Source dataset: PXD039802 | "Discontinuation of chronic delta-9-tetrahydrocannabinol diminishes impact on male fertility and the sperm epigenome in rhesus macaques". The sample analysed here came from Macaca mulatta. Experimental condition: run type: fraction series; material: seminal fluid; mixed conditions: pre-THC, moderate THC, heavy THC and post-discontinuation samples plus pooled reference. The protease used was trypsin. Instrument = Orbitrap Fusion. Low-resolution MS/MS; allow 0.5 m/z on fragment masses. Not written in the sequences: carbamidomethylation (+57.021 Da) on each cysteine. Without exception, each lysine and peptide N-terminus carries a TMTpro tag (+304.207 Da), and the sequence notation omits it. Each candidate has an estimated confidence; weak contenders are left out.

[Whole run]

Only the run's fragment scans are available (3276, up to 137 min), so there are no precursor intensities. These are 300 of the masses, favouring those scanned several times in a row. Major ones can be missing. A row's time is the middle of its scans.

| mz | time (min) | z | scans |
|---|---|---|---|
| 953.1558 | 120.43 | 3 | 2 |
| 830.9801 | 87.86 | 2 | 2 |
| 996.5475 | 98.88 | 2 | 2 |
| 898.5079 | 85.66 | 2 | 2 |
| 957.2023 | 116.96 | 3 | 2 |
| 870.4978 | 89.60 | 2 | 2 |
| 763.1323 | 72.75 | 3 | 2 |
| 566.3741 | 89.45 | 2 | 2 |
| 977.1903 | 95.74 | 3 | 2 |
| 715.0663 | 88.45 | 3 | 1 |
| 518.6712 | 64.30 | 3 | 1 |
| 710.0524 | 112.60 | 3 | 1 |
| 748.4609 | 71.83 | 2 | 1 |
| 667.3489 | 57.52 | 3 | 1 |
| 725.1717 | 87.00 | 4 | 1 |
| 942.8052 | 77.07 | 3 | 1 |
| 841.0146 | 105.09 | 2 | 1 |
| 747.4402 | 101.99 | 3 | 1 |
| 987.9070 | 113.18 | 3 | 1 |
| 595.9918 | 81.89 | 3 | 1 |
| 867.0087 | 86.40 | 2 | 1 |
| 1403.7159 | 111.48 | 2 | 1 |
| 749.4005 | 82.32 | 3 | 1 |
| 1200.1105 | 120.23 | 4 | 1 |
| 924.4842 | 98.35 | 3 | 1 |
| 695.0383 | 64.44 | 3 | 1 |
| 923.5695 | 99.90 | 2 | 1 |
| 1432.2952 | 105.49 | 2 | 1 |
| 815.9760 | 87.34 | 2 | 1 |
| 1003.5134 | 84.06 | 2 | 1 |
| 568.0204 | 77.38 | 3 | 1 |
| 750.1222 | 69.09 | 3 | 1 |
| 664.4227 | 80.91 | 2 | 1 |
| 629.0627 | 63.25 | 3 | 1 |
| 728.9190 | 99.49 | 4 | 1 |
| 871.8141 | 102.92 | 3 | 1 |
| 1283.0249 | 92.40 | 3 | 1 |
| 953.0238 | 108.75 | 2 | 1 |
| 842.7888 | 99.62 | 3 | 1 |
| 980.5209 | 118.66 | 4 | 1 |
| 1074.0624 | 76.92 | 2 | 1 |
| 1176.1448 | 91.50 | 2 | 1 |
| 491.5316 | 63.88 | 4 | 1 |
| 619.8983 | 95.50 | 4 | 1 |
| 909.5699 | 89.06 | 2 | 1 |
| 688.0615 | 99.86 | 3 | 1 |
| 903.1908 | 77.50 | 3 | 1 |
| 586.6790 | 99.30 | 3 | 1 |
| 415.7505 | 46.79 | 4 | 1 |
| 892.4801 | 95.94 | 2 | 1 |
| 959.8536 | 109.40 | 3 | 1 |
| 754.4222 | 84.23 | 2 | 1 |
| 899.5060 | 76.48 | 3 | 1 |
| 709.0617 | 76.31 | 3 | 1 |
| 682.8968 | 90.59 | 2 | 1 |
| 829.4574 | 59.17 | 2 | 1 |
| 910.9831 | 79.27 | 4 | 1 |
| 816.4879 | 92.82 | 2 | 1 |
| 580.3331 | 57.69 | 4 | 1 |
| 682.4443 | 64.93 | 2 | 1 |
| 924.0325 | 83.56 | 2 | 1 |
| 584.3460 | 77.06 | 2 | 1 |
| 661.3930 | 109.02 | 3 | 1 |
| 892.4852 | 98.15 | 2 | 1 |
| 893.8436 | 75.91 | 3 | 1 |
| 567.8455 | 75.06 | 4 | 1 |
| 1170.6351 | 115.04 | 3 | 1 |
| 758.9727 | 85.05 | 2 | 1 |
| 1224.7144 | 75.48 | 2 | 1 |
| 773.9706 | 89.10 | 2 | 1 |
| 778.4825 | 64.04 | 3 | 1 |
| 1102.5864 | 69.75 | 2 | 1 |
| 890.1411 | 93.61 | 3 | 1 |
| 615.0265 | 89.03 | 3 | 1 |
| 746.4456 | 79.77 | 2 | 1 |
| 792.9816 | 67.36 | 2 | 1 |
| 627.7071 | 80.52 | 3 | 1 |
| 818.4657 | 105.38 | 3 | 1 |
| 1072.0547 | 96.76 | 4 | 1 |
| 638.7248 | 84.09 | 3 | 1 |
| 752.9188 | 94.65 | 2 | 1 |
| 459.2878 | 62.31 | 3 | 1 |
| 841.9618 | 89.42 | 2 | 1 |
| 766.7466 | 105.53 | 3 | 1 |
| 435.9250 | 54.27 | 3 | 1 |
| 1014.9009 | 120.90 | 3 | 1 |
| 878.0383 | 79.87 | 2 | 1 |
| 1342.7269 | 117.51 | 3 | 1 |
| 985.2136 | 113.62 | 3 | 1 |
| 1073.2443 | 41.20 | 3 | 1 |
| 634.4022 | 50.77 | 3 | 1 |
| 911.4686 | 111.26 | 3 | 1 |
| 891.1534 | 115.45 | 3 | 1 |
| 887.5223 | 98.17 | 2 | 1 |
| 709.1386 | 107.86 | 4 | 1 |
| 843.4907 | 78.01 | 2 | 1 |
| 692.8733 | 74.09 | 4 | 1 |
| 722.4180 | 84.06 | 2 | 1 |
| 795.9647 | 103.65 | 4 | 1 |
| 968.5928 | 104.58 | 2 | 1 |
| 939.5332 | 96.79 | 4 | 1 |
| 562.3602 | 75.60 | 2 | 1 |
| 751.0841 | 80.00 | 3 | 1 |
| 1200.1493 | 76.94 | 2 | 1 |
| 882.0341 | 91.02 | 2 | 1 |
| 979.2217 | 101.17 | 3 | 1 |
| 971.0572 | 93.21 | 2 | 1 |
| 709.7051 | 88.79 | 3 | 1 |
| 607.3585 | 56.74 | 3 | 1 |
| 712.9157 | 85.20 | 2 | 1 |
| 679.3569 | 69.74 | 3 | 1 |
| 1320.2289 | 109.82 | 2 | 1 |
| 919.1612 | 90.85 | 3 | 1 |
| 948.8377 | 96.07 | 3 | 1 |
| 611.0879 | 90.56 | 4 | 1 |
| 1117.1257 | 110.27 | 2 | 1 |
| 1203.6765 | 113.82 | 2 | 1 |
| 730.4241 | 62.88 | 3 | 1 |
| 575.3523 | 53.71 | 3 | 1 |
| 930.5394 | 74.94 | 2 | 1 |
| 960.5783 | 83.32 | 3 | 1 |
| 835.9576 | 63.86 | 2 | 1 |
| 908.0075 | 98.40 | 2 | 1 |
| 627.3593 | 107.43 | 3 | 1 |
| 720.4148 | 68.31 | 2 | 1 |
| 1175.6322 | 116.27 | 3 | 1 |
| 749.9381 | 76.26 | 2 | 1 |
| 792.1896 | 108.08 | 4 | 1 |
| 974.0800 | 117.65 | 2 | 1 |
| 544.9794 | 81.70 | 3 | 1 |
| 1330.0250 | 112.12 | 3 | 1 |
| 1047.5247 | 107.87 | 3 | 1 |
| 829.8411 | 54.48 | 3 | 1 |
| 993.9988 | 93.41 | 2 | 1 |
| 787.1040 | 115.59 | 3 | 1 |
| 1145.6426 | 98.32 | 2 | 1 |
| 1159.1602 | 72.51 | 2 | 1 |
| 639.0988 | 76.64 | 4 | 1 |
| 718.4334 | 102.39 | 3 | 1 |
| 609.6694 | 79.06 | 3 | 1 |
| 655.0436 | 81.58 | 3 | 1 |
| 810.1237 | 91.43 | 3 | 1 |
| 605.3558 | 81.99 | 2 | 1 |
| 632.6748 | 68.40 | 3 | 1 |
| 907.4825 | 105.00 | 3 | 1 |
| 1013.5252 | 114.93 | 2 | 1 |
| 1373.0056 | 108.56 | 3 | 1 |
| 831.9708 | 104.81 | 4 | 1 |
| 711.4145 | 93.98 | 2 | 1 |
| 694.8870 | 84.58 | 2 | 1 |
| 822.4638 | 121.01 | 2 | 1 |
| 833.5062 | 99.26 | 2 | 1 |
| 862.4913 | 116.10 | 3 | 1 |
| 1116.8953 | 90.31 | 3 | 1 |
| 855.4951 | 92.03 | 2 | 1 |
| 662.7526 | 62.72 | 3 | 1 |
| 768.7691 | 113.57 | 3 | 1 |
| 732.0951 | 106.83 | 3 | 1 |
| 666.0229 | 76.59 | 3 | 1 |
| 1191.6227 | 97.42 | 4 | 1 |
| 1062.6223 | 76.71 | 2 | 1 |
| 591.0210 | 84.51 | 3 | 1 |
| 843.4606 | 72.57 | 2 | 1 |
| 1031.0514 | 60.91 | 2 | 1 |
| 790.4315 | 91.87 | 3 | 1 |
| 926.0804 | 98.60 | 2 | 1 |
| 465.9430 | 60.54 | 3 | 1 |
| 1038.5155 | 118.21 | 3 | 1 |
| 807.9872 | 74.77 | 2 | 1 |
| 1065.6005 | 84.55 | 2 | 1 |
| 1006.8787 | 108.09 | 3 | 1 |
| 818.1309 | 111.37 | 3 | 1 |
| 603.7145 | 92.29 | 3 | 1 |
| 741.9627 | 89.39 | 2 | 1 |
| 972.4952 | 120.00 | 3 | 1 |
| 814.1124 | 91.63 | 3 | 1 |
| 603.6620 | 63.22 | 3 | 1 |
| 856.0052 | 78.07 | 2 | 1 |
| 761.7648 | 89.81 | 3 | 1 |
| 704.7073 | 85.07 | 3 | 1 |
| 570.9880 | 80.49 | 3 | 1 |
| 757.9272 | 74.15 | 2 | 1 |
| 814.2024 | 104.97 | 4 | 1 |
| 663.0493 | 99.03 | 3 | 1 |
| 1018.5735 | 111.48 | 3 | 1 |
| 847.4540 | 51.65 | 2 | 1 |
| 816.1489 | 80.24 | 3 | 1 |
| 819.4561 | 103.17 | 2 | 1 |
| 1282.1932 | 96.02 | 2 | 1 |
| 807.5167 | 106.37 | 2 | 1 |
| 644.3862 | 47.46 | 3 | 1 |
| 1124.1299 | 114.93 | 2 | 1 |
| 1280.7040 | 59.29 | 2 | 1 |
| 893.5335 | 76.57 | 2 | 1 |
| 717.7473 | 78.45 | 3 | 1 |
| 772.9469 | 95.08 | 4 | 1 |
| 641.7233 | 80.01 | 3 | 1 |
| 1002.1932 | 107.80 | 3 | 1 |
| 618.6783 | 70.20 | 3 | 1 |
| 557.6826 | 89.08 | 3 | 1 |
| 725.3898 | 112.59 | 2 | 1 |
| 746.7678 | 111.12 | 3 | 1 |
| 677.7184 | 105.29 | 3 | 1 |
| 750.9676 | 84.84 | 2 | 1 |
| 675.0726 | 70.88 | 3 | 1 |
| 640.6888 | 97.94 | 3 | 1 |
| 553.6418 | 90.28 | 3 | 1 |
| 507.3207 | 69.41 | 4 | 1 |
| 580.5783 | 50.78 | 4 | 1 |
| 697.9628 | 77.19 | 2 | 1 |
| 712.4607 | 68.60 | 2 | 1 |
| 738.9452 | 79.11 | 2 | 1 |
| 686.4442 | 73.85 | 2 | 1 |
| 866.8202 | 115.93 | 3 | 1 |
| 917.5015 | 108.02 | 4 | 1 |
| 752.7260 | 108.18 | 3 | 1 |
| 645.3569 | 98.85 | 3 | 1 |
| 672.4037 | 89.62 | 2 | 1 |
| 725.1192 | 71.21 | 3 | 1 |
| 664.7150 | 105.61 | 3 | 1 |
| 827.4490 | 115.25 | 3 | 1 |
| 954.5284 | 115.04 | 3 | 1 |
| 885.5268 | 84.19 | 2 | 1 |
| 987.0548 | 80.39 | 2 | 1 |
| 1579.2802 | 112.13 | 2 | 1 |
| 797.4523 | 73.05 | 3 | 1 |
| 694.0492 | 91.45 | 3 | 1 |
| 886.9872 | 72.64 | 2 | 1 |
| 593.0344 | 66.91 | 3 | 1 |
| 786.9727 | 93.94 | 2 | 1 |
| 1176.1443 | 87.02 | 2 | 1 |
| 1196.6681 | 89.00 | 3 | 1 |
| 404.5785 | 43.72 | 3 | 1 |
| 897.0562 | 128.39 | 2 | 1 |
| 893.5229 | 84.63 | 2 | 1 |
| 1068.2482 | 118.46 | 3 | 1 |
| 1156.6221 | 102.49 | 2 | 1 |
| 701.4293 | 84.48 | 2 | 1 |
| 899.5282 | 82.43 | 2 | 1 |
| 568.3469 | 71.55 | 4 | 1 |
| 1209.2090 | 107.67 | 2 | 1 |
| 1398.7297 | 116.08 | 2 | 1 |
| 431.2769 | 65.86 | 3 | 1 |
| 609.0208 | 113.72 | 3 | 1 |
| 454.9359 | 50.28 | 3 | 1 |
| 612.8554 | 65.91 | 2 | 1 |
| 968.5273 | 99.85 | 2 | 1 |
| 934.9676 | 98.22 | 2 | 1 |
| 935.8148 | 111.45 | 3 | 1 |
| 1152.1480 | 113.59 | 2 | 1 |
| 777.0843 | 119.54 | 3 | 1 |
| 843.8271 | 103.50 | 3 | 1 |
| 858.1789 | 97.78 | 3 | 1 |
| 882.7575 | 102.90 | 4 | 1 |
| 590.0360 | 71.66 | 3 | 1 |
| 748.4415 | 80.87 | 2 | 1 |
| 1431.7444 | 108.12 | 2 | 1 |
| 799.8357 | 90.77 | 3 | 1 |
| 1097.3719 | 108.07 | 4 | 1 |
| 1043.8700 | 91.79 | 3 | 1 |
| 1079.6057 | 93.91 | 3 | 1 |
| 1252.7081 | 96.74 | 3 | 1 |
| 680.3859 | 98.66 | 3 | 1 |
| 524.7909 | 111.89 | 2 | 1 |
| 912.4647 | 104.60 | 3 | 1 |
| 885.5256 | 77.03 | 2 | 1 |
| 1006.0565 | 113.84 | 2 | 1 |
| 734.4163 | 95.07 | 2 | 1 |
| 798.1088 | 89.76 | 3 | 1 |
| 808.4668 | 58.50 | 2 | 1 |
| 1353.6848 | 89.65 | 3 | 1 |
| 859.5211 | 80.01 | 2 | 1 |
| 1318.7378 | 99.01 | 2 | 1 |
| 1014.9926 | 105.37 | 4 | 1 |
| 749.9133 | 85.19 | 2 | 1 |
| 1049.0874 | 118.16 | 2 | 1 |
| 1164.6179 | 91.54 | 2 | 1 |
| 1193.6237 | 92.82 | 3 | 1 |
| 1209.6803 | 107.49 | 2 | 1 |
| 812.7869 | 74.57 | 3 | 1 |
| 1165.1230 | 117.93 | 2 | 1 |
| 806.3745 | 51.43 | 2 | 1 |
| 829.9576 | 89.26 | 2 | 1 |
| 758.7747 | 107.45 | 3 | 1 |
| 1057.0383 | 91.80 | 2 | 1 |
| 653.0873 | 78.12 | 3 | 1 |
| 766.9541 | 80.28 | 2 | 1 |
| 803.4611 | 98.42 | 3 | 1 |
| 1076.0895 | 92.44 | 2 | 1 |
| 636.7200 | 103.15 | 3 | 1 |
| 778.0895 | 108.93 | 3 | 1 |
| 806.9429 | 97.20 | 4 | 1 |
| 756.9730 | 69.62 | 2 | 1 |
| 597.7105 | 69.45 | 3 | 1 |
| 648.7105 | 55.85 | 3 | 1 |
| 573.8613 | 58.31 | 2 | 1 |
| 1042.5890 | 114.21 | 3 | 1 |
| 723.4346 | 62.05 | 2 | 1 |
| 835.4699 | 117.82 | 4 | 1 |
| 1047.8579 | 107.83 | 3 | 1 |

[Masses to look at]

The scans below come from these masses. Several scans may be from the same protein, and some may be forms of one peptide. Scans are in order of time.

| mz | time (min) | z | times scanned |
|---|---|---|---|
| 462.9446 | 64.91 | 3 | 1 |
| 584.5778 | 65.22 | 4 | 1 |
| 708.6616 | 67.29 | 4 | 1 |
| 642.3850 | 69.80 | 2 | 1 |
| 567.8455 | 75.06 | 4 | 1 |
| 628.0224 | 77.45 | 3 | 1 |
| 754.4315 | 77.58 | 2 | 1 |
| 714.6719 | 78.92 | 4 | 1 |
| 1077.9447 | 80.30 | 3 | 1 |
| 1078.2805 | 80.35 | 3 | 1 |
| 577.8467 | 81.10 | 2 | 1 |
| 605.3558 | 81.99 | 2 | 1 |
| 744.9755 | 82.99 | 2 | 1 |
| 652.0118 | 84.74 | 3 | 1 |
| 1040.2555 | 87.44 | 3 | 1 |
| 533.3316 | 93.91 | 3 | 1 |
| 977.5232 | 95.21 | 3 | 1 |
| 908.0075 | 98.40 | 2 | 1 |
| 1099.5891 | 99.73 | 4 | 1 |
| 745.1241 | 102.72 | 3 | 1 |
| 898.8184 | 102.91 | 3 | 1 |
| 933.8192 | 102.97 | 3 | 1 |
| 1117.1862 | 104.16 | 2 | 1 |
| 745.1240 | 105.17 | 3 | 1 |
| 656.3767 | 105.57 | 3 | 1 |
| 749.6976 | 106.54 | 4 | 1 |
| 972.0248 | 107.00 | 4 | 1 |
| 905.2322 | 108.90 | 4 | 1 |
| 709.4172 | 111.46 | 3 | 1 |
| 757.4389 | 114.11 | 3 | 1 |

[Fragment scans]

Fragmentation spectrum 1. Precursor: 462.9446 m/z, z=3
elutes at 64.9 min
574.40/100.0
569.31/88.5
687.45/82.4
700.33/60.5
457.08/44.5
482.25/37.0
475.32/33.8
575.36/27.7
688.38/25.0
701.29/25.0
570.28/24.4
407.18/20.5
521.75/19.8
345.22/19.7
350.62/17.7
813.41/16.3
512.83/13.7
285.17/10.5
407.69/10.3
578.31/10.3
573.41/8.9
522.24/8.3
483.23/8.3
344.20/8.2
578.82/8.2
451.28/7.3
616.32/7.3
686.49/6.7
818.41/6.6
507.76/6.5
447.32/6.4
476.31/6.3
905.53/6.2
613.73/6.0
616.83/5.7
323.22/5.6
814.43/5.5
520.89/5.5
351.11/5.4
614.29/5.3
Peak assignments: 345.22 = y3 +LGR, 482.25 = y4 +H, 569.31 = y5 +S, 285.17 = y5²⁺, 700.33 = y6 +M, 350.62 = y6²⁺, 813.41 = y7 +L, 407.18 = y7²⁺, 475.32 = b2 +AV, 574.40 = b3 +V, 687.45 = b4 +L, 344.20 = b4²⁺, 818.41 = b5 +M, 905.53 = b6 +S, 521.75 = b7²⁺ +H, 578.31 = b8²⁺ +L, 512.83 = b7-H2O²⁺, 447.32 = a2, 476.31 = b2 13C, 483.23 = y4 13C, 570.28 = y5 13C, 575.36 = b3 13C, 688.38 = b4 13C, 701.29 = y6 13C, 814.43 = y7 13C
Sequences that fit:
1. AVVLMSHLGR | high, 90%

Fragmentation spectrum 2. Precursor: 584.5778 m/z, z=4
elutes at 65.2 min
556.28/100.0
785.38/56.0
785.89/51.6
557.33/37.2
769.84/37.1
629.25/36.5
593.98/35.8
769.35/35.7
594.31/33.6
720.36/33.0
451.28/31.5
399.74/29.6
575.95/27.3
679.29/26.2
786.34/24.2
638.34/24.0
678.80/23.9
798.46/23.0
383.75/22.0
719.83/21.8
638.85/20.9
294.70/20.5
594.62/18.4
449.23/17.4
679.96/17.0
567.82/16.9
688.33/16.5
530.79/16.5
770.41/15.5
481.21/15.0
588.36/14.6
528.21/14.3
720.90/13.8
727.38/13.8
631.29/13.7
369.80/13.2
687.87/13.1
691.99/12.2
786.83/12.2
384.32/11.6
Peak assignments: 451.28 = y1 +K, 588.36 = y2 +H, 294.70 = y2²⁺, 798.46 = y4 +PI, 399.74 = y4²⁺, 638.34 = y8²⁺, 720.36 = y9²⁺ +Y, 785.38 = y10²⁺ +M, 593.98 = y12³⁺ +PL, 556.28 = b2 +NH, 383.75 = b4²⁺ +PL, 449.23 = b5²⁺ +M, 530.79 = b6²⁺ +Y, 631.29 = b8²⁺ +NS, 687.87 = b9²⁺ +I, 769.84 = b10²⁺ +Y, 629.25 = b13³⁺ +PIH, 528.21 = a2, 557.33 = b2 13C
Sequences that fit:
1. NHPLMYNSIYPIHK | very high, 99%
Source protein: Semaphorin-3C (SEMA3C, F7HNG1)

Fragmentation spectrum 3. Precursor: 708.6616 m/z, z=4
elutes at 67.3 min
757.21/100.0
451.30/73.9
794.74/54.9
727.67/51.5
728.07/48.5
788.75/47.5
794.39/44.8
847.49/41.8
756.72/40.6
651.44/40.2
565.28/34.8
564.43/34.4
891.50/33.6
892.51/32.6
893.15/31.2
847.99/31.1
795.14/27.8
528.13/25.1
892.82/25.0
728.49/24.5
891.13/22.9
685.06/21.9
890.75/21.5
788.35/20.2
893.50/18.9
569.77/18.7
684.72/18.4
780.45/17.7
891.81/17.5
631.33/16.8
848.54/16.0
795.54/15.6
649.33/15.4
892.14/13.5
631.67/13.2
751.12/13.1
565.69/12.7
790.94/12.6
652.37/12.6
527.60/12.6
Peak assignments: 451.30 = y1 +K, 564.43 = y2 +L, 651.44 = y3 +S, 780.45 = y4 +E, 569.77 = y7²⁺ +PTC, 649.33 = b6²⁺, 790.94 = b9²⁺ +PGE, 847.99 = b10²⁺ +L, 631.67 = b12³⁺ +PT, 728.07 = b14³⁺ +CE, 794.74 = b16³⁺ +SL, 652.37 = y3 13C
Sequences that fit:
1. RYAGLKPGELPTCESLK | very high, 99%
Source protein: Phosphoglycerate mutase (PGAM2, G7MLE5)

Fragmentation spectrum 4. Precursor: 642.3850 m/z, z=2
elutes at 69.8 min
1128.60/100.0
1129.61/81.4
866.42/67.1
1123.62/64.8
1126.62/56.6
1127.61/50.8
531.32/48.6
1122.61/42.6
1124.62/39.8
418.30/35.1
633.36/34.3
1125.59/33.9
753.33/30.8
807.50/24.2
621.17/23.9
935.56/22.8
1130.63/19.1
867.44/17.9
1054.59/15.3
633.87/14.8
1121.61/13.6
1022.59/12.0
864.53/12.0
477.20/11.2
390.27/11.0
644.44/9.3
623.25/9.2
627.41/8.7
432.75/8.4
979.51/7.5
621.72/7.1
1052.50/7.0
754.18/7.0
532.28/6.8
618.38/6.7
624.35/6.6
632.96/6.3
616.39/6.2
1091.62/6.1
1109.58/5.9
Peak assignments: 477.20 = y5, 753.33 = y7 +IY, 866.42 = y8 +L, 418.30 = b1 +L, 531.32 = b2 +L, 644.44 = b3 +I, 807.50 = b4 +Y, 864.53 = b5 +G, 935.56 = b6 +A, 1022.59 = b7 +S, 1109.58 = b8 +S, 623.25 = y6-NH3, 627.41 = b3-NH3, 1091.62 = b8-H2O, 390.27 = a1, 616.39 = a3, 633.36 = p-H2O²⁺, 532.28 = b2 13C, 754.18 = y7 13C, 867.44 = y8 13C
Sequences that fit:
1. LLIYGASSR | very high, 99%
Source protein: Ig-like domain-containing protein (F7H150)

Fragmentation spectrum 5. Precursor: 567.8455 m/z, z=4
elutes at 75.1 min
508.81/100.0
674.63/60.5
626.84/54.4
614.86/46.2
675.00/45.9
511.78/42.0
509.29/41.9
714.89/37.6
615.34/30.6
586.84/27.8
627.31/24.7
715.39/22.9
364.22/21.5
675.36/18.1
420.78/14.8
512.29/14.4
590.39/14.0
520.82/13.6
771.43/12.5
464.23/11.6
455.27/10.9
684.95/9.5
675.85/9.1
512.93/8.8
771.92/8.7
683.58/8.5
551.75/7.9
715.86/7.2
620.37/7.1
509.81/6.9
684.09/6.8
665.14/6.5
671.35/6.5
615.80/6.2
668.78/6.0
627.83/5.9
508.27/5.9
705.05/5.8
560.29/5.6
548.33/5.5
Peak assignments: 614.86 = y8²⁺, 671.35 = y9²⁺ +L, 714.89 = y10²⁺ +S, 771.43 = y11²⁺ +L, 590.39 = b3 +TLA, 364.22 = b4²⁺ +H, 420.78 = b5²⁺ +L, 464.23 = b6²⁺ +S, 520.82 = b7²⁺ +L, 626.84 = b9²⁺ +PD, 675.36 = b10²⁺ +P, 508.81 = y6²⁺ or y11-H2O³⁺
Sequences that fit:
1. TLAHLSLPDPQALKR | very high, 99%
Source protein: Progranulin (GRN, F7HAN1)

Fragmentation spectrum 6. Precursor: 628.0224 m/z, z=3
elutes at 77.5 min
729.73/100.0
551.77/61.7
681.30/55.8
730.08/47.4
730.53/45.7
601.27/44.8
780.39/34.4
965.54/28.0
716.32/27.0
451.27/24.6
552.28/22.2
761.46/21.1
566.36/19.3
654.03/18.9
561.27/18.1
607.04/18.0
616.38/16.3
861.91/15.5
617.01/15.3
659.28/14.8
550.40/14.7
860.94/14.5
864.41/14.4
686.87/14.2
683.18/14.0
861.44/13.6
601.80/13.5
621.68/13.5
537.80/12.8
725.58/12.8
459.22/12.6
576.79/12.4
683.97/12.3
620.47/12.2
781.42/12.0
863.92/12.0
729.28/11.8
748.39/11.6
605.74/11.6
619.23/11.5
Peak assignments: 451.27 = y1 +K, 566.36 = y2 +D, 681.30 = y3 +D, 780.39 = y4 +V, 459.22 = y5²⁺ +H, 561.27 = y7²⁺ +GF, 761.46 = b4, 965.54 = b6 +GF, 551.77 = b7²⁺ +H, 601.27 = b8²⁺ +V, 716.32 = b10²⁺ +DD, 781.42 = y4 13C
Sequences that fit:
1. ITIEGFHVDDK | very high, 99%
Source protein: Alpha-1-antitrypsin (LOC701220, A0A5F8ANV5)

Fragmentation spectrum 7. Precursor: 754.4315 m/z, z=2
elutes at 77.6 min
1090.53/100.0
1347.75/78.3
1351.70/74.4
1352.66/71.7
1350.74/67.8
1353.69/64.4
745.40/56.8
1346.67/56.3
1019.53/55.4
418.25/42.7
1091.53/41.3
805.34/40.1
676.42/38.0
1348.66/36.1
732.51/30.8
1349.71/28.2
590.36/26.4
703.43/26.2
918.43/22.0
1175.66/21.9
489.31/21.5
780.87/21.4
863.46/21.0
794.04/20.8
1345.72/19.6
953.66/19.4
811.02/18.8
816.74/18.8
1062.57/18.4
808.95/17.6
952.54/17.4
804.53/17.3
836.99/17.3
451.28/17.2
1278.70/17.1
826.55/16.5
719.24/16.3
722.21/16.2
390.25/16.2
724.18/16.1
Peak assignments: 805.34 = y7, 918.43 = y8 +L, 1019.53 = y9 +T, 1090.53 = y10 +A, 418.25 = b1 +L, 489.31 = b2 +A, 590.36 = b3 +T, 703.43 = b4 +L, 863.46 = b5 +C, 1062.57 = b7 +AQ, 1175.66 = b8 +L, 390.25 = a1, 745.40 = p-H2O²⁺, 1091.53 = y10 13C
Sequences that fit:
1. LATLCAQLSAR | very high, 99%
Source protein: Sphingomyelin phosphodiesterase (SMPD1, F7C9N4)

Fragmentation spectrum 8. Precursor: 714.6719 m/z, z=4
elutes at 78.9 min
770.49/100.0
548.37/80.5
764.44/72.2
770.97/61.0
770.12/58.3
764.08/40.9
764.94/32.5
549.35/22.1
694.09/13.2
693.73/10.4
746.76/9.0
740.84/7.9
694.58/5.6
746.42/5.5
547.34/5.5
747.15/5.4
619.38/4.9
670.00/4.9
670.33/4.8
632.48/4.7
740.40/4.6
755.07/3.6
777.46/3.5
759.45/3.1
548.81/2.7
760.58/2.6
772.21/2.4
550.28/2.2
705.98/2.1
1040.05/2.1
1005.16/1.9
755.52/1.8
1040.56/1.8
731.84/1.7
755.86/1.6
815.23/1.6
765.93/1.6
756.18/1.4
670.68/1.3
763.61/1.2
Peak assignments: 548.37 = y2 +PK, 619.38 = y3 +A, 777.46 = y5 +GT, 747.15 = y12²⁺, 746.42 = b5, 1040.05 = b17²⁺, 694.09 = b17³⁺, 770.49 = b20³⁺ +GTA, 759.45 = y5-H2O
Sequences that fit:
1. SAVALQHRPVVLFGDLAGTAPK | high, 90%
Source protein: Alpha-mannosidase (MAN2B2, F7GM36)

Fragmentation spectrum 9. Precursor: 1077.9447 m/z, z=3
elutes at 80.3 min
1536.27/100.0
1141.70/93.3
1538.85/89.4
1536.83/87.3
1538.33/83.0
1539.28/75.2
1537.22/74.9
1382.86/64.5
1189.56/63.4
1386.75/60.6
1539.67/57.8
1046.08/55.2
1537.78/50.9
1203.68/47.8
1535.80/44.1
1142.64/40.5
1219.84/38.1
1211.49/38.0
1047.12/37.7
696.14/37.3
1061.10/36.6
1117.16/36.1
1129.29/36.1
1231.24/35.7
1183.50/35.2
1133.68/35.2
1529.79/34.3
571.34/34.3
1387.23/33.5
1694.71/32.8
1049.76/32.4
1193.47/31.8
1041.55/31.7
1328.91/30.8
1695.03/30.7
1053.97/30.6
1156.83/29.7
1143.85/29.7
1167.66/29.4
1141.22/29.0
Peak assignments: 1694.71 = y12, 1046.08 = y16²⁺, 1382.86 = y20²⁺, 1141.70 = b5, 571.34 = b5²⁺, 1386.75 = b17²⁺, 1529.79 = b20²⁺ +TIA, 1142.64 = b5 13C
Sequences that fit:
1. YAGLKPGELPTCESLKDTIAR | high, 90%
Source protein: Phosphoglycerate mutase (PGAM2, G7MLE5)

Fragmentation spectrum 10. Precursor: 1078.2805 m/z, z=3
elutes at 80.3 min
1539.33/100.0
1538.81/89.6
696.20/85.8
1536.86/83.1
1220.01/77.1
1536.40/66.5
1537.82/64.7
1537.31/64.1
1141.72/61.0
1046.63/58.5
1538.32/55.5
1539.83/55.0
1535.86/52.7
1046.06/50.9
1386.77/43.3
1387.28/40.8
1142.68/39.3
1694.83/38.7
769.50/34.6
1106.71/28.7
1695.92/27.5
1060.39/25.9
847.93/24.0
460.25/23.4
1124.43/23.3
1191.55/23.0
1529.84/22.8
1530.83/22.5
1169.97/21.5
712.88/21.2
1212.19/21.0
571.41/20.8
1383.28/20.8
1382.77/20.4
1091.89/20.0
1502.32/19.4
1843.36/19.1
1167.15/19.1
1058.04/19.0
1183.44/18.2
Peak assignments: 460.25 = y4, 1694.83 = y12, 847.93 = y12²⁺, 1046.06 = y16²⁺, 1382.77 = y20²⁺, 1141.72 = b5, 571.41 = b5²⁺, 712.88 = b8²⁺ +PGE, 769.50 = b9²⁺ +L, 1386.77 = b17²⁺, 1529.84 = b20²⁺ +TIA, 1142.68 = b5 13C, 1695.92 = y12 13C
Sequences that fit:
1. YAGLKPGELPTCESLKDTIAR as its M+1 isotope | high, 90%
Source protein: Phosphoglycerate mutase (PGAM2, G7MLE5)

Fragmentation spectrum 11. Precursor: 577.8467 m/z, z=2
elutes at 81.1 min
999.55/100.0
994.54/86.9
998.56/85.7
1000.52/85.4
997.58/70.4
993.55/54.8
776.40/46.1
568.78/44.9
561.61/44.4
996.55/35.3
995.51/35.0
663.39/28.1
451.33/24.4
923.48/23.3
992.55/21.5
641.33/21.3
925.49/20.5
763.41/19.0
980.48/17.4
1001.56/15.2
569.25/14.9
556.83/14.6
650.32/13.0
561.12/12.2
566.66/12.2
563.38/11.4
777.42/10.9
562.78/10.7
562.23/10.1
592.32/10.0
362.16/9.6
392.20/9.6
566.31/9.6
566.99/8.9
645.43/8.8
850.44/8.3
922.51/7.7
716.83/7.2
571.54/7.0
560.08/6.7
Peak assignments: 563.38 = y5, 650.32 = y6 +S, 763.41 = y7 +L, 392.20 = b1 +S, 592.32 = b3 +LS, 663.39 = b4 +A, 776.40 = b5 +L, 923.48 = b6 +F, 980.48 = b7 +G, 362.16 = y3-NH3, 645.43 = b4-H2O, 568.78 = p-H2O²⁺, 777.42 = b5 13C
Sequences that fit:
1. SLSALFGR | very high, 99%
Source protein: Beta-1,4-galactosyltransferase (B4GALT3, F6WU79)

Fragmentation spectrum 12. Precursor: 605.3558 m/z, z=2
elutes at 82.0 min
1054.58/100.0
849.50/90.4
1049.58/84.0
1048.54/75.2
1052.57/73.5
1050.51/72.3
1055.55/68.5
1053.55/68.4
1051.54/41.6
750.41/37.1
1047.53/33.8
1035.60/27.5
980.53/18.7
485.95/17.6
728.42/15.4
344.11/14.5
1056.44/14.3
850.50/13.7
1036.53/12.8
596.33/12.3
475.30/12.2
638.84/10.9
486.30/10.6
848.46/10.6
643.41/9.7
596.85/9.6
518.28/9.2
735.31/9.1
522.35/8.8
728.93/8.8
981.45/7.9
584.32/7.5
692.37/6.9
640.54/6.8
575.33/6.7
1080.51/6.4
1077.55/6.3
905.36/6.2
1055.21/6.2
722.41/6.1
Peak assignments: 735.31 = y5, 848.46 = y6 +L, 475.30 = b2 +GL, 750.41 = b4 +QF, 849.50 = b5 +V, 1035.60 = b6 +W, 344.11 = y2-NH3, 575.33 = a3, 722.41 = a4, 596.33 = p-H2O²⁺, 850.50 = b5 13C, 1036.53 = b6 13C
Sequences that fit:
1. GLQFVWR | very high, 99%
Source protein: Alpha-mannosidase (MAN2B2, F7GM36)

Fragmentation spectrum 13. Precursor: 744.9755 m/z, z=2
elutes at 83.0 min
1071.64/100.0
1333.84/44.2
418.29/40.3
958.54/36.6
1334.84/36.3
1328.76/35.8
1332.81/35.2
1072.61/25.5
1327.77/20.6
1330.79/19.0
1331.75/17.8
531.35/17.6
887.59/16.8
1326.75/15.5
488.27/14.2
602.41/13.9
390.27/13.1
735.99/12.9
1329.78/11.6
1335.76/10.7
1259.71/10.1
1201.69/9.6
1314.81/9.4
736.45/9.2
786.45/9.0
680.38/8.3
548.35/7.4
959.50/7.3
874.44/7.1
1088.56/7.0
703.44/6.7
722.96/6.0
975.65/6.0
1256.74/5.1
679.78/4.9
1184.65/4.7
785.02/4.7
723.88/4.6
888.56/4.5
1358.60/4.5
Peak assignments: 786.45 = y7, 887.59 = y8 +T, 958.54 = y9 +A, 1071.64 = y10 +I, 418.29 = b1 +I, 531.35 = b2 +I, 602.41 = b3 +A, 703.44 = b4 +T, 975.65 = b7 +SQG, 1088.56 = b8 +L, 1201.69 = b9 +L, 1314.81 = b10 +I, 1184.65 = b9-NH3, 390.27 = a1, 735.99 = p-H2O²⁺, 888.56 = y8 13C, 959.50 = y9 13C, 1072.61 = y10 13C
Sequences that fit:
1. IIATSQGLLIR | very high, 99%
Source protein: Semaphorin-3C (SEMA3C, F7HNG1)

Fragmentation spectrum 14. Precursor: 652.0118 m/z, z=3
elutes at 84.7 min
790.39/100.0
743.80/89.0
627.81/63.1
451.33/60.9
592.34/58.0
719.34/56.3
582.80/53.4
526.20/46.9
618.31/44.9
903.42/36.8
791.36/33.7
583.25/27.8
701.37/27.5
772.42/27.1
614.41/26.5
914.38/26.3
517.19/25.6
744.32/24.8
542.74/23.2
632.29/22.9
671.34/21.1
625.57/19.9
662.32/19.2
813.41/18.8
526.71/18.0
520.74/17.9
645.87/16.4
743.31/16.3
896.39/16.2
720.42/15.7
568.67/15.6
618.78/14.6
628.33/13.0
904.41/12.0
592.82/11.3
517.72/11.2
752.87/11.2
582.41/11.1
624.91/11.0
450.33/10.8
Peak assignments: 632.29 = y6, 719.34 = y7 +S, 790.39 = y8 +A, 903.42 = y9 +L, 520.74 = y10²⁺ +H, 813.41 = b4, 914.38 = b5 +T, 526.20 = b6²⁺ +H, 582.80 = b7²⁺ +L, 618.31 = b8²⁺ +A, 662.32 = b9²⁺ +S, 896.39 = b5-H2O, 720.42 = y7 13C, 791.36 = y8 13C, 904.41 = y9 13C
Sequences that fit:
1. DMYVTHLASGMLGVR | high, 90%
Source protein: Alpha-mannosidase (MAN2B2, F7GM36)

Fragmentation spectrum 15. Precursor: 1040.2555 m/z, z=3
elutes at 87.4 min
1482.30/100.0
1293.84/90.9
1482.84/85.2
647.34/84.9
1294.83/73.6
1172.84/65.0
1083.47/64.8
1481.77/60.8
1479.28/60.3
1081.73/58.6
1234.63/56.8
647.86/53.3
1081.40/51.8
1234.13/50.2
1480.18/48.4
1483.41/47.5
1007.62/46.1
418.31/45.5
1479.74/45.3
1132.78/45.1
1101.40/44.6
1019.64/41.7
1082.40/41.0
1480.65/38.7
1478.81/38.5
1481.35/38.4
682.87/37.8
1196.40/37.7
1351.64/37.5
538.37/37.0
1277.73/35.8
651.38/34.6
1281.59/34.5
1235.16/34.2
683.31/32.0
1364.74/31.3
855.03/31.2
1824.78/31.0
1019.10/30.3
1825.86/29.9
Peak assignments: 538.37 = y2 +SK, 651.38 = y3 +L, 1083.47 = y4 +K, 1293.84 = y6 +PL, 647.34 = y6²⁺, 1364.74 = y7 +A, 682.87 = y7²⁺, 855.03 = y10²⁺ +SQE, 1019.10 = y14²⁺, 1234.13 = y18²⁺, 1277.73 = y19²⁺ +S, 1351.64 = y20²⁺ +F, 418.31 = b1 +I, 1294.83 = y6 13C
Sequences that fit:
1. IFSN(+0.98)EADLSGASQEAPLKLSK | low, 40%
2. IFSNEADLSGASQEAPLKLSK as its M+1 isotope | low, 40%
3. IFSNEADLSGASQ(+0.98)EAPLKLSK | very low, 10%
Source protein: Alpha-1-antitrypsin (LOC701220, A0A5F8ANV5)

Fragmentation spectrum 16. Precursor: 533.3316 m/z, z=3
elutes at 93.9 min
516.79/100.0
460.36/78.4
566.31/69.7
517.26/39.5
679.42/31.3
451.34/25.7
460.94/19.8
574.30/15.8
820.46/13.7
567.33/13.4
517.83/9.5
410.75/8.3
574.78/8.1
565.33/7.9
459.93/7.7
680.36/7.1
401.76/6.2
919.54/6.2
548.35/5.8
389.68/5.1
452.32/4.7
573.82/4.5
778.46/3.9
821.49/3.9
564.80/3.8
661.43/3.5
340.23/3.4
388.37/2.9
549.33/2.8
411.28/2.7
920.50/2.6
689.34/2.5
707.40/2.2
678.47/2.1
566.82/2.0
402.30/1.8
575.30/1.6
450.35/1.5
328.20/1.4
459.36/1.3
Peak assignments: 451.34 = y1 +K, 566.31 = y2 +D, 679.42 = y3 +L, 340.23 = y3²⁺, 778.46 = y4 +V, 389.68 = y4²⁺, 707.40 = b4, 820.46 = b5 +I, 410.75 = b5²⁺, 919.54 = b6 +V, 460.36 = b6²⁺, 516.79 = b7²⁺ +L, 574.30 = b8²⁺ +D, 548.35 = y2-H2O, 661.43 = y3-H2O, 689.34 = b4-H2O, 401.76 = b5-H2O²⁺, 565.33 = b8-H2O²⁺, 452.32 = y1 13C, 680.36 = y3 13C, 821.49 = b5 13C, 920.50 = b6 13C
Sequences that fit:
1. LMASIVLDK | very high, 99%
Source protein: Alpha-mannosidase (MAN2B2, F7GM36)

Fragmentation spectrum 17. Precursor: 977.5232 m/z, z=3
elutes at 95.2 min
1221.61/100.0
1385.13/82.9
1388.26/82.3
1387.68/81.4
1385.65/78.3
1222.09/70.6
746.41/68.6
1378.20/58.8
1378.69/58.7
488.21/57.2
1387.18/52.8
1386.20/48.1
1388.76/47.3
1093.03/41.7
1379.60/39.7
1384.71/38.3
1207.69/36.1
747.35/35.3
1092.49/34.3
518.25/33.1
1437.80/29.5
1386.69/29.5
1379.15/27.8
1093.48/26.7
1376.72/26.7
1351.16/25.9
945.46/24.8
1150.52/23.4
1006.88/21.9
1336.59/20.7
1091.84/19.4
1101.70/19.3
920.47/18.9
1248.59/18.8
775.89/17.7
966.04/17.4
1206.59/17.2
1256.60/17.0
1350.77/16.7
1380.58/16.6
Peak assignments: nothing assigned
Sequences that fit: unknown

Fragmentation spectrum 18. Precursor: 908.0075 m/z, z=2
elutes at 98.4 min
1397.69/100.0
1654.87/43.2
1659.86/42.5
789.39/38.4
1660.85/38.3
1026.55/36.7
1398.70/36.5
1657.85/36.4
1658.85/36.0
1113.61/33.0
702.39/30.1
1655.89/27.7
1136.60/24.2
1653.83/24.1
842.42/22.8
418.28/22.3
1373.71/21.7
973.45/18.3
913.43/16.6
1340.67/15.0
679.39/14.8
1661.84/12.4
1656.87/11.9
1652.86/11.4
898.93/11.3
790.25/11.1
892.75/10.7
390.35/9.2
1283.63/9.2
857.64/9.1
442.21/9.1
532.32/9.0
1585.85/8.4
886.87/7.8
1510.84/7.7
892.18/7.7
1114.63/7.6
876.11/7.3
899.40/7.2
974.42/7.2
Peak assignments: 442.21 = y4, 702.39 = y6 +PY, 789.39 = y7 +S, 973.45 = y9 +AL, 1136.60 = y10 +Y, 1283.63 = y11 +F, 1340.67 = y12 +G, 1397.69 = y13 +G, 418.28 = b1 +I, 532.32 = b3 +GG, 679.39 = b4 +F, 842.42 = b5 +Y, 913.43 = b6 +A, 1026.55 = b7 +L, 1113.61 = b8 +S, 1373.71 = b10 +PY, 1510.84 = b12-NH3, 390.35 = a1, 898.93 = p-H2O²⁺, 790.25 = y7 13C, 974.42 = y9 13C, 1114.63 = b8 13C, 1398.70 = y13 13C
Sequences that fit:
1. IGGFYALSPYPGLR | very high, 99%
Source protein: Sphingomyelin phosphodiesterase (SMPD1, F7C9N4)

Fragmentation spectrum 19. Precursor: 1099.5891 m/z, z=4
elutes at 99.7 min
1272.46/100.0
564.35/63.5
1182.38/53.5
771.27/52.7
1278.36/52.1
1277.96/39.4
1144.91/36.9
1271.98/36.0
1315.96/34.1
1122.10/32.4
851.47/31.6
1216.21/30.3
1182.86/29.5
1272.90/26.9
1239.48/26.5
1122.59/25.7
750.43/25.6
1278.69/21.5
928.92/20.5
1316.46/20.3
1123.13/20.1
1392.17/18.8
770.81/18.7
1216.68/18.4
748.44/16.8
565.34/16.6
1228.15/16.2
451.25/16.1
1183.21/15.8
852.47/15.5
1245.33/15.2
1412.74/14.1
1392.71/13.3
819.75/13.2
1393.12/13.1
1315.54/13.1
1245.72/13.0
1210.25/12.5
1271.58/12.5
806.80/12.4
Peak assignments: 451.25 = y1 +K, 564.35 = y2 +I, 750.43 = y4 +SV, 851.47 = y5 +T, 806.80 = y11²⁺, 1122.10 = b14²⁺, 1228.15 = b16²⁺ +PD, 1392.17 = b19²⁺ +QVT, 1144.91 = b24³⁺, 1182.38 = b25³⁺ +L, 1278.36 = b28³⁺ +TSV, 1315.96 = b29³⁺ +I, 565.34 = y2 13C, 852.47 = y5 13C
Sequences that fit:
1. SSRPFDLTLCELSKPDQVTPNCNYLTSVIK | high, 90%
Source protein: Inactive ribonuclease-like protein 10 (RNASE10, F6T0X8)

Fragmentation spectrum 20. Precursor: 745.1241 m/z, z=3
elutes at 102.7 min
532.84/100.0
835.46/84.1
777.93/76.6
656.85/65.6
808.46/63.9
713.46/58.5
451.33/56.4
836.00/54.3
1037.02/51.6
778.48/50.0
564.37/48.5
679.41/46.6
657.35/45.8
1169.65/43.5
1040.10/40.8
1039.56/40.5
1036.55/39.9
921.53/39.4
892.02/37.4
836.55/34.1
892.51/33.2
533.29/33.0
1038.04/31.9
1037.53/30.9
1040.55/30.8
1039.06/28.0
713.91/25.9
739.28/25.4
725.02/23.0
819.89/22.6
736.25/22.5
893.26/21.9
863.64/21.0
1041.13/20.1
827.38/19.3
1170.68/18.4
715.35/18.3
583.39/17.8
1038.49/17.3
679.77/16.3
Peak assignments: 451.33 = y1 +K, 564.37 = y2 +I, 679.41 = y3 +D, 808.46 = y4 +E, 921.53 = y5 +L, 1169.65 = y7 +TF, 532.84 = b4²⁺, 583.39 = b5²⁺ +T, 656.85 = b6²⁺ +F, 713.46 = b7²⁺ +L, 777.93 = b8²⁺ +E, 835.46 = b9²⁺ +D, 892.02 = b10²⁺ +I, 739.28 = p-H2O³⁺, 1170.68 = y7 13C
Sequences that fit:
1. KLVDTFLEDIK | very high, 99%
Source protein: Alpha-1-antitrypsin (LOC701220, A0A5F8ANV5)

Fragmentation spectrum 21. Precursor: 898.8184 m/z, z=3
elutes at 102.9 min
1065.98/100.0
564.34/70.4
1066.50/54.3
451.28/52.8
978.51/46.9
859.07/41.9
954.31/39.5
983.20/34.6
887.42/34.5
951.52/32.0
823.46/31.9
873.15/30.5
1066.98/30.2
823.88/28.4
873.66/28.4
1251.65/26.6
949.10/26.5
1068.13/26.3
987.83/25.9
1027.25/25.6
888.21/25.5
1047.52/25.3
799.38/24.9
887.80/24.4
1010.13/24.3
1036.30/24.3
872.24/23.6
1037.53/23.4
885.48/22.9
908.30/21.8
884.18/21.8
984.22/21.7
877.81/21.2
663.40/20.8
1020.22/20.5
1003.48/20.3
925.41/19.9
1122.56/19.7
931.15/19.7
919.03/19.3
Peak assignments: 451.28 = y1 +K, 564.34 = y2 +L, 663.40 = y3 +V, 978.51 = y7, 1251.65 = b9, 823.46 = b12²⁺ +CAY, 859.07 = b13²⁺ +A, 887.42 = b14²⁺ +G, 931.15 = b15²⁺ +S, 1065.98 = b18²⁺ +GNV, 1122.56 = b19²⁺ +L
Sequences that fit:
1. SFANTLVDVCAYAGSGNVLK | high, 90%
Source protein: 26S proteasome non-ATPase regulatory subunit 2 (PSMD2, F6R1X3)

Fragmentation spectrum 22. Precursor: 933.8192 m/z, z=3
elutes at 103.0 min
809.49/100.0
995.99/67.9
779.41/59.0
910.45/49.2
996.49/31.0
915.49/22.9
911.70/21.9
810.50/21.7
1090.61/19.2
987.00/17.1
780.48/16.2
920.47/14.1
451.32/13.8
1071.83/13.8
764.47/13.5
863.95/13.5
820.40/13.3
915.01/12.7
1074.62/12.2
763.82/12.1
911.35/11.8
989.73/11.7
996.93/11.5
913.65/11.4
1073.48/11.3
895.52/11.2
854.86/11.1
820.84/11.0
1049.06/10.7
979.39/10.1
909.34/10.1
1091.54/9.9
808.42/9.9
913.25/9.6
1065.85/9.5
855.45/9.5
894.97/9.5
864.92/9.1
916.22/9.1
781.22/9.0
Peak assignments: 451.32 = y1 +K, 809.49 = y5, 910.45 = y6 +T, 1073.48 = y7 +Y, 855.45 = y12²⁺, 779.41 = b4, 1090.61 = b7 +PTL, 763.82 = b10²⁺ +CEM(+15.99), 820.40 = b11²⁺ +L, 863.95 = b12²⁺ +S, 995.99 = b14²⁺ +YT, 987.00 = b14-H2O²⁺, 780.48 = b4 13C, 810.50 = y5 13C, 911.35 = y6 13C, 1091.54 = b7 13C
Sequences that fit:
1. FIDVPTLCEM(+15.99)LSYTPSSSK | high, 90%
Source protein: Mannose-6-phosphate isomerase (MPI, G7MYC5)

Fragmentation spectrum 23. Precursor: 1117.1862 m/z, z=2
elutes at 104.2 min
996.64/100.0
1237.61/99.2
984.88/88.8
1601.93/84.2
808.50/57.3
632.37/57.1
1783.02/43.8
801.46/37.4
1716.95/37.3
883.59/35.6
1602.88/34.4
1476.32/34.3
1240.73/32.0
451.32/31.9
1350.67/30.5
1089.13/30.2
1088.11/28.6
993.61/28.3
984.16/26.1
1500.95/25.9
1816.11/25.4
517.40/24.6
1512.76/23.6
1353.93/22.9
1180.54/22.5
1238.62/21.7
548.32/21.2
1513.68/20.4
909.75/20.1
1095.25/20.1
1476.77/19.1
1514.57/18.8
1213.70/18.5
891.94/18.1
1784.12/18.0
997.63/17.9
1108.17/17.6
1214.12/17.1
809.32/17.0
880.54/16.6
Peak assignments: 451.32 = y1 +K, 883.59 = y2 +K, 996.64 = y3 +I, 1240.73 = y5 +ED, 1353.93 = y6 +L, 1500.95 = y7 +F, 1601.93 = y8 +T, 801.46 = y8²⁺, 1716.95 = y9 +D, 1816.11 = y10 +V, 517.40 = b2 +LV, 632.37 = b3 +D, 880.54 = b5 +TF, 993.61 = b6 +L, 1237.61 = b8 +ED, 1350.67 = b9 +I, 1783.02 = b10 +K, 891.94 = b10²⁺, 1108.17 = p-H2O²⁺, 997.63 = y3 13C, 1238.62 = b8 13C, 1602.88 = y8 13C, 1784.12 = b10 13C
Sequences that fit:
1. LVDTFLEDIKK | very high, 99%
Source protein: Alpha-1-antitrypsin (LOC701220, A0A5F8ANV5)

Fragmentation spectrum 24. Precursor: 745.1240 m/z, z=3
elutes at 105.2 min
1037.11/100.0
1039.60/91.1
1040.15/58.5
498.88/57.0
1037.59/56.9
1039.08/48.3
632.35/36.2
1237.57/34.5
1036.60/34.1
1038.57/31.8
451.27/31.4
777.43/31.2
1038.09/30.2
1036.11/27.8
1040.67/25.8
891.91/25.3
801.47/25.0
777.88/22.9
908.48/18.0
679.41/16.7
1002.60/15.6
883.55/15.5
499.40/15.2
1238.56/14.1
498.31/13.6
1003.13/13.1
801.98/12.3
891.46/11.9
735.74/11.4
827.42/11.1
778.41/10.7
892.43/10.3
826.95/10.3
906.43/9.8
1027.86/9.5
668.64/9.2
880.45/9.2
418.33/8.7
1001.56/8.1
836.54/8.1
Same neutral mass as scan 23, at another charge. Recurring here: scan 23's b3, b5, b8, b10²⁺, y1, y2 and y8²⁺.
Peak assignments: 451.27 = y1 +K, 883.55 = y2 +K, 498.88 = y3²⁺ +I, 801.47 = y8²⁺, 908.48 = y10²⁺ +VD, 418.33 = b1 +L, 632.35 = b3 +VD, 880.45 = b5 +TF, 1237.57 = b8 +LED, 891.91 = b10²⁺ +IK, 1238.56 = b8 13C
Sequences that fit:
1. LVDTFLEDIKK | very high, 99%
Source protein: Alpha-1-antitrypsin (LOC701220, A0A5F8ANV5)

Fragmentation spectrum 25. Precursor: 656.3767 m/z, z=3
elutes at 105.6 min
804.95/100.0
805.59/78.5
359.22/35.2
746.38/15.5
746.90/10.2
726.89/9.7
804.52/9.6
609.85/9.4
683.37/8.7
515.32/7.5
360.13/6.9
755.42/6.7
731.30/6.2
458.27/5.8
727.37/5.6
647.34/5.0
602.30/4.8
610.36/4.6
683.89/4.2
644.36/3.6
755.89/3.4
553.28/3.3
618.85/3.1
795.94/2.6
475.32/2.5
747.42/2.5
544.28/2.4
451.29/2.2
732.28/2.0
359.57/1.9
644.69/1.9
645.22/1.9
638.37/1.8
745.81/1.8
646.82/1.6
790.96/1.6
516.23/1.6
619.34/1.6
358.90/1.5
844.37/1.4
Peak assignments: 359.22 = y3 +PSR, 458.27 = y4 +V, 515.32 = y5 +G, 602.30 = y6 +S, 731.30 = y7 +E, 644.36 = b3 +LLI, 618.85 = b9²⁺, 683.37 = b10²⁺ +E, 726.89 = b11²⁺ +S, 755.42 = b12²⁺ +G, 804.95 = b13²⁺ +V, 553.28 = b8-H2O²⁺, 609.85 = b9-H2O²⁺, 746.38 = b12-H2O²⁺, 795.94 = b13-H2O²⁺, 516.23 = y5 13C, 732.28 = y7 13C
Sequences that fit:
1. LLIYAASSLESGVPSR | high, 90%
Source protein: IGKV1-36*01 (IGKV1-36, A0AA48P979)

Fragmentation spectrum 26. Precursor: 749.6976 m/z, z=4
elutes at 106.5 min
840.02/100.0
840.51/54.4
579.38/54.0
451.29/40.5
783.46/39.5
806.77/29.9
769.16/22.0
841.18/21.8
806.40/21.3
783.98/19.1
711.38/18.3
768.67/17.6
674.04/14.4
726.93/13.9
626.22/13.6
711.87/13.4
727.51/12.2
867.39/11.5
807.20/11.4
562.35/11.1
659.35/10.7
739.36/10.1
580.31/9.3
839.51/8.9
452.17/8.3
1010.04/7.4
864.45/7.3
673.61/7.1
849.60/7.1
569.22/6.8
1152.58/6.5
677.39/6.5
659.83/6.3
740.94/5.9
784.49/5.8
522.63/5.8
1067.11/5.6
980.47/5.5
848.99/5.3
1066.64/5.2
Peak assignments: 451.29 = y1 +K, 579.38 = y2 +Q, 864.45 = y5 +N(+0.98)GL, 659.35 = y9²⁺, 677.39 = b7²⁺, 726.93 = b8²⁺ +V, 783.46 = b9²⁺ +L, 840.02 = b10²⁺ +L, 1010.04 = b13²⁺ +PNE, 1066.64 = b14²⁺ +I, 1152.58 = b16²⁺ +N(+0.98)G, 562.35 = y2-NH3, 452.17 = y1 13C, 580.31 = y2 13C
Sequences that fit:
1. GKDLSMIVLLPNEIN(+0.98)GLQK | high, 90%
Source protein: Serpin domain-containing protein (LOC106994543, A0A1D5QRN4)

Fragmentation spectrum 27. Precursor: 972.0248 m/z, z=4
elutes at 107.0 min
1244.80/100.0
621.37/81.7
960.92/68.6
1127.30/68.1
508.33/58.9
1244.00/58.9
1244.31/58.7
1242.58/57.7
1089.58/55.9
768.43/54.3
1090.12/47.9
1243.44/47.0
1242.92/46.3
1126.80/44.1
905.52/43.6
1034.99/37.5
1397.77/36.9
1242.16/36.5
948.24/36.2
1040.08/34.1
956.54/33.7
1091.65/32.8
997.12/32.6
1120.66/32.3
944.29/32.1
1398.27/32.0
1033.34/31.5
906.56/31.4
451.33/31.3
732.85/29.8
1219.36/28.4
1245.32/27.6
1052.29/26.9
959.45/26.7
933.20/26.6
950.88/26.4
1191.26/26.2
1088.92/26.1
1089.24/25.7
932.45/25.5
Peak assignments: 451.33 = y1 +K, 508.33 = y2 +G, 621.37 = y3 +L, 768.43 = y4 +F, 905.52 = y5 +H, 1091.65 = y6 +W, 1219.36 = b17²⁺, 1397.77 = b20²⁺ +EQV, 1040.08 = b22³⁺ +WH, 1126.80 = b24³⁺ +FL, 906.56 = y5 13C
Sequences that fit:
1. SLVESVLSSPNKESNEEEQVWHFLGK | high, 90%
Source protein: inorganic diphosphatase (PPA2, F6PMS8)

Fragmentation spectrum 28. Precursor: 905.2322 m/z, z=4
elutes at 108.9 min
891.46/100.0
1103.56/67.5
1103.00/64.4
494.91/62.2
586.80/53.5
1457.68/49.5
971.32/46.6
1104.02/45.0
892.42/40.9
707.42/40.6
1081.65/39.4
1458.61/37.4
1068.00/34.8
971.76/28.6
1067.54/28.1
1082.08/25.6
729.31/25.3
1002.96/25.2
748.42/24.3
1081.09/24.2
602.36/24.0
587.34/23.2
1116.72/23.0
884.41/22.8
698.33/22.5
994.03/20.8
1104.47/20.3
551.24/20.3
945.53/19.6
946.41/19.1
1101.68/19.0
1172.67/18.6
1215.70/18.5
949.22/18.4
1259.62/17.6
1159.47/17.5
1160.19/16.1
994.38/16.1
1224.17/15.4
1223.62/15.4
Peak assignments: 698.33 = y6, 884.41 = y7 +W, 1457.68 = y12, 729.31 = y12²⁺, 945.53 = y13²⁺ +K, 1002.96 = y14²⁺ +D, 1068.00 = y15²⁺ +E, 1103.56 = y16²⁺ +A, 1159.47 = y17²⁺ +I, 1223.62 = y18²⁺ +Q, 1259.62 = y19²⁺ +A, 602.36 = b3 +LLA, 891.46 = b6 +SSD, 494.91 = b7²⁺ +P, 1101.68 = b8 +L, 1172.67 = b9 +A, 586.80 = b9²⁺, 707.42 = b11²⁺ +QI, 1081.09 = b15²⁺, 994.03 = y14-H2O²⁺, 748.42 = a5, 892.42 = b6 13C, 1458.61 = y12 13C
Sequences that fit:
1. LLASSDPLAQIAEDKPYAELWMGTHPR | very high, 99%
Source protein: Mannose-6-phosphate isomerase (MPI, G7MYC5)

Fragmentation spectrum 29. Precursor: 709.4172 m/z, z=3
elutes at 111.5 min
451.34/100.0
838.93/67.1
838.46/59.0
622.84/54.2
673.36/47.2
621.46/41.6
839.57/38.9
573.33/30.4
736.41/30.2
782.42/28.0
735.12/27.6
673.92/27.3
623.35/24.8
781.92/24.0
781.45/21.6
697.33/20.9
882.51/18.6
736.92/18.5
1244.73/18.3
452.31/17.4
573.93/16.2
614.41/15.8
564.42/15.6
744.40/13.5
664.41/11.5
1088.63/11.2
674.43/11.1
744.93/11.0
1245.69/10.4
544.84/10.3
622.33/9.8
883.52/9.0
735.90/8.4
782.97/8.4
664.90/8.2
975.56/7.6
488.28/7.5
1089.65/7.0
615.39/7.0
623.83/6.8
Peak assignments: 451.34 = y1 +K, 564.42 = y2 +L, 621.46 = y3 +G, 781.45 = y4 +C, 882.51 = y5 +T, 975.56 = b6, 488.28 = b6²⁺, 1088.63 = b7 +L, 544.84 = b7²⁺, 573.33 = b8²⁺ +G, 1244.73 = b9 +V, 622.84 = b9²⁺, 673.36 = b10²⁺ +T, 782.42 = b12²⁺ +CG, 838.93 = b13²⁺ +L, 664.41 = b10-H2O²⁺, 744.40 = b11-H2O²⁺, 452.31 = y1 13C, 622.33 = y3 13C, 883.52 = y5 13C, 1089.65 = b7 13C, 1245.69 = b9 13C
Sequences that fit:
1. LDTDILLGVTCGLK | very high, 99%
Source protein: Glycerol-3-phosphate phosphatase (PGP, A0A5F7ZS74)

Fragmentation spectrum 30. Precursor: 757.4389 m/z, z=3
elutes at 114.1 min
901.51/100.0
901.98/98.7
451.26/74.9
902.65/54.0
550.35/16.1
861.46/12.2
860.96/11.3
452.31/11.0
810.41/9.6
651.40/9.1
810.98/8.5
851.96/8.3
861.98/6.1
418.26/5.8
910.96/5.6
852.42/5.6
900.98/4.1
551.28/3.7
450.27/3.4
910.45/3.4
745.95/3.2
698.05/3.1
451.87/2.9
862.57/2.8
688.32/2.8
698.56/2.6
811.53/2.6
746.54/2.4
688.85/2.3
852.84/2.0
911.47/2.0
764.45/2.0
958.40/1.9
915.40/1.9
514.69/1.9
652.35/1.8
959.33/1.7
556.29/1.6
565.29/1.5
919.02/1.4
Peak assignments: 451.26 = y1 +K, 550.35 = y2 +V, 651.40 = y3 +T, 418.26 = b1 +I, 688.32 = b10²⁺, 810.41 = b12²⁺ +ML, 861.46 = b13²⁺ +T, 910.45 = b14²⁺ +V, 746.54 = y4-H2O, 851.96 = b13-H2O²⁺, 901.51 = b14-H2O²⁺, 551.28 = y2 13C, 652.35 = y3 13C
Sequences that fit:
1. IPEGTILTMDMLTVK | high, 90%
Source protein: N-acetylneuraminate-9-phosphate synthase (NANS, A0A5F8AFA3)

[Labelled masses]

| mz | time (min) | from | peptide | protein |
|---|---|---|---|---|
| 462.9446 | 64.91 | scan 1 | AVVLMSHLGR | - |
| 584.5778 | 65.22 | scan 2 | NHPLMYNSIYPIHK | SEMA3C |
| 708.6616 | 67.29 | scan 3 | RYAGLKPGELPTCESLK | PGAM2 |
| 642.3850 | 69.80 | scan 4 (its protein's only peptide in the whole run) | LLIYGASSR | Ig-like domain-containing protein (F7H150) (rests on one peptide) |
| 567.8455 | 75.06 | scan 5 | TLAHLSLPDPQALKR | GRN |
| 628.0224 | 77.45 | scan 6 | ITIEGFHVDDK | Alpha-1-antitrypsin (A0A5F8ANV5) |
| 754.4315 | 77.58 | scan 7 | LATLCAQLSAR | SMPD1 |
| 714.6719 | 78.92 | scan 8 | SAVALQHRPVVLFGDLAGTAPK | MAN2B2 |
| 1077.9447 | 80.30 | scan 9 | YAGLKPGELPTCESLKDTIAR | PGAM2 |
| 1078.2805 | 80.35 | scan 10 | YAGLKPGELPTCESLKDTIAR as its M+1 isotope | PGAM2 |
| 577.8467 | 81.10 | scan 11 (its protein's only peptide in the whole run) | SLSALFGR | B4GALT3 (rests on one peptide) |
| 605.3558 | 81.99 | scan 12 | GLQFVWR | MAN2B2 |
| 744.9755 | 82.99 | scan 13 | IIATSQGLLIR | SEMA3C |
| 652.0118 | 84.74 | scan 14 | DMYVTHLASGMLGVR | MAN2B2 |
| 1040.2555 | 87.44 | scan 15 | IFSN(+0.98)EADLSGASQEAPLKLSK (modification uncertain) | Alpha-1-antitrypsin (A0A5F8ANV5) |
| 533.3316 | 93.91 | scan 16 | LMASIVLDK | MAN2B2 |
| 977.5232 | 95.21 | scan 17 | not assigned | - |
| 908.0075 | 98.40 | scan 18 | IGGFYALSPYPGLR | SMPD1 |
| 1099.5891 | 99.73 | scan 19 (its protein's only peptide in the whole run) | SSRPFDLTLCELSKPDQVTPNCNYLTSVIK | RNASE10 (rests on one peptide) |
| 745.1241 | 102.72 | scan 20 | KLVDTFLEDIK | Alpha-1-antitrypsin (A0A5F8ANV5) |
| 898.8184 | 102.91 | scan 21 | SFANTLVDVCAYAGSGNVLK | PSMD2 |
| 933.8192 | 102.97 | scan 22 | FIDVPTLCEM(+15.99)LSYTPSSSK | MPI |
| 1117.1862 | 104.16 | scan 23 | LVDTFLEDIKK | Alpha-1-antitrypsin (A0A5F8ANV5) |
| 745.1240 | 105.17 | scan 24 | LVDTFLEDIKK | Alpha-1-antitrypsin (A0A5F8ANV5) |
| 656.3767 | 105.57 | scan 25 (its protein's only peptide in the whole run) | LLIYAASSLESGVPSR | IGKV1-36 (rests on one peptide) |
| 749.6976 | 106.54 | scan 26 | GKDLSMIVLLPNEIN(+0.98)GLQK | Serpin domain-containing protein (A0A1D5QRN4) |
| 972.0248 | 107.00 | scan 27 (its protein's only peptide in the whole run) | SLVESVLSSPNKESNEEEQVWHFLGK | PPA2 (rests on one peptide) |
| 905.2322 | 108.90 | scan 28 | LLASSDPLAQIAEDKPYAELWMGTHPR | MPI |
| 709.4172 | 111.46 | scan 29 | LDTDILLGVTCGLK | PGP |
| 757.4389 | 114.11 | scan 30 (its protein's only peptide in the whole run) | IPEGTILTMDMLTVK | NANS (rests on one peptide) |

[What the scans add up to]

- Scans 2 and 13: 2 peptides of Semaphorin-3C (SEMA3C, F7HNG1). These scans cover residues 403-416 and 621-631 of its 751 residues.
- Scans 3, 9 and 10: 2 peptides of Phosphoglycerate mutase (PGAM2, G7MLE5). These scans cover residues 141-162 of its 253 residues.
- Scans 6, 15, 20, 23 and 24: 4 peptides of Alpha-1-antitrypsin (LOC701220, A0A5F8ANV5). These scans cover residues 150-161, 228-238 and 336-356 of its 419 residues.
- Scans 7 and 18: 2 peptides of Sphingomyelin phosphodiesterase (SMPD1, F7C9N4). These scans cover residues 363-376 and 590-600 of its 629 residues.
- Scans 8, 12, 14 and 16: 4 peptides of Alpha-mannosidase (MAN2B2, F7GM36). These scans cover residues 217-223, 461-475, 477-485 and 866-887 of its 1011 residues.
- Scans 22 and 28: 2 peptides of Mannose-6-phosphate isomerase (MPI, G7MYC5). These scans cover residues 30-56 and 302-320 of its 423 residues.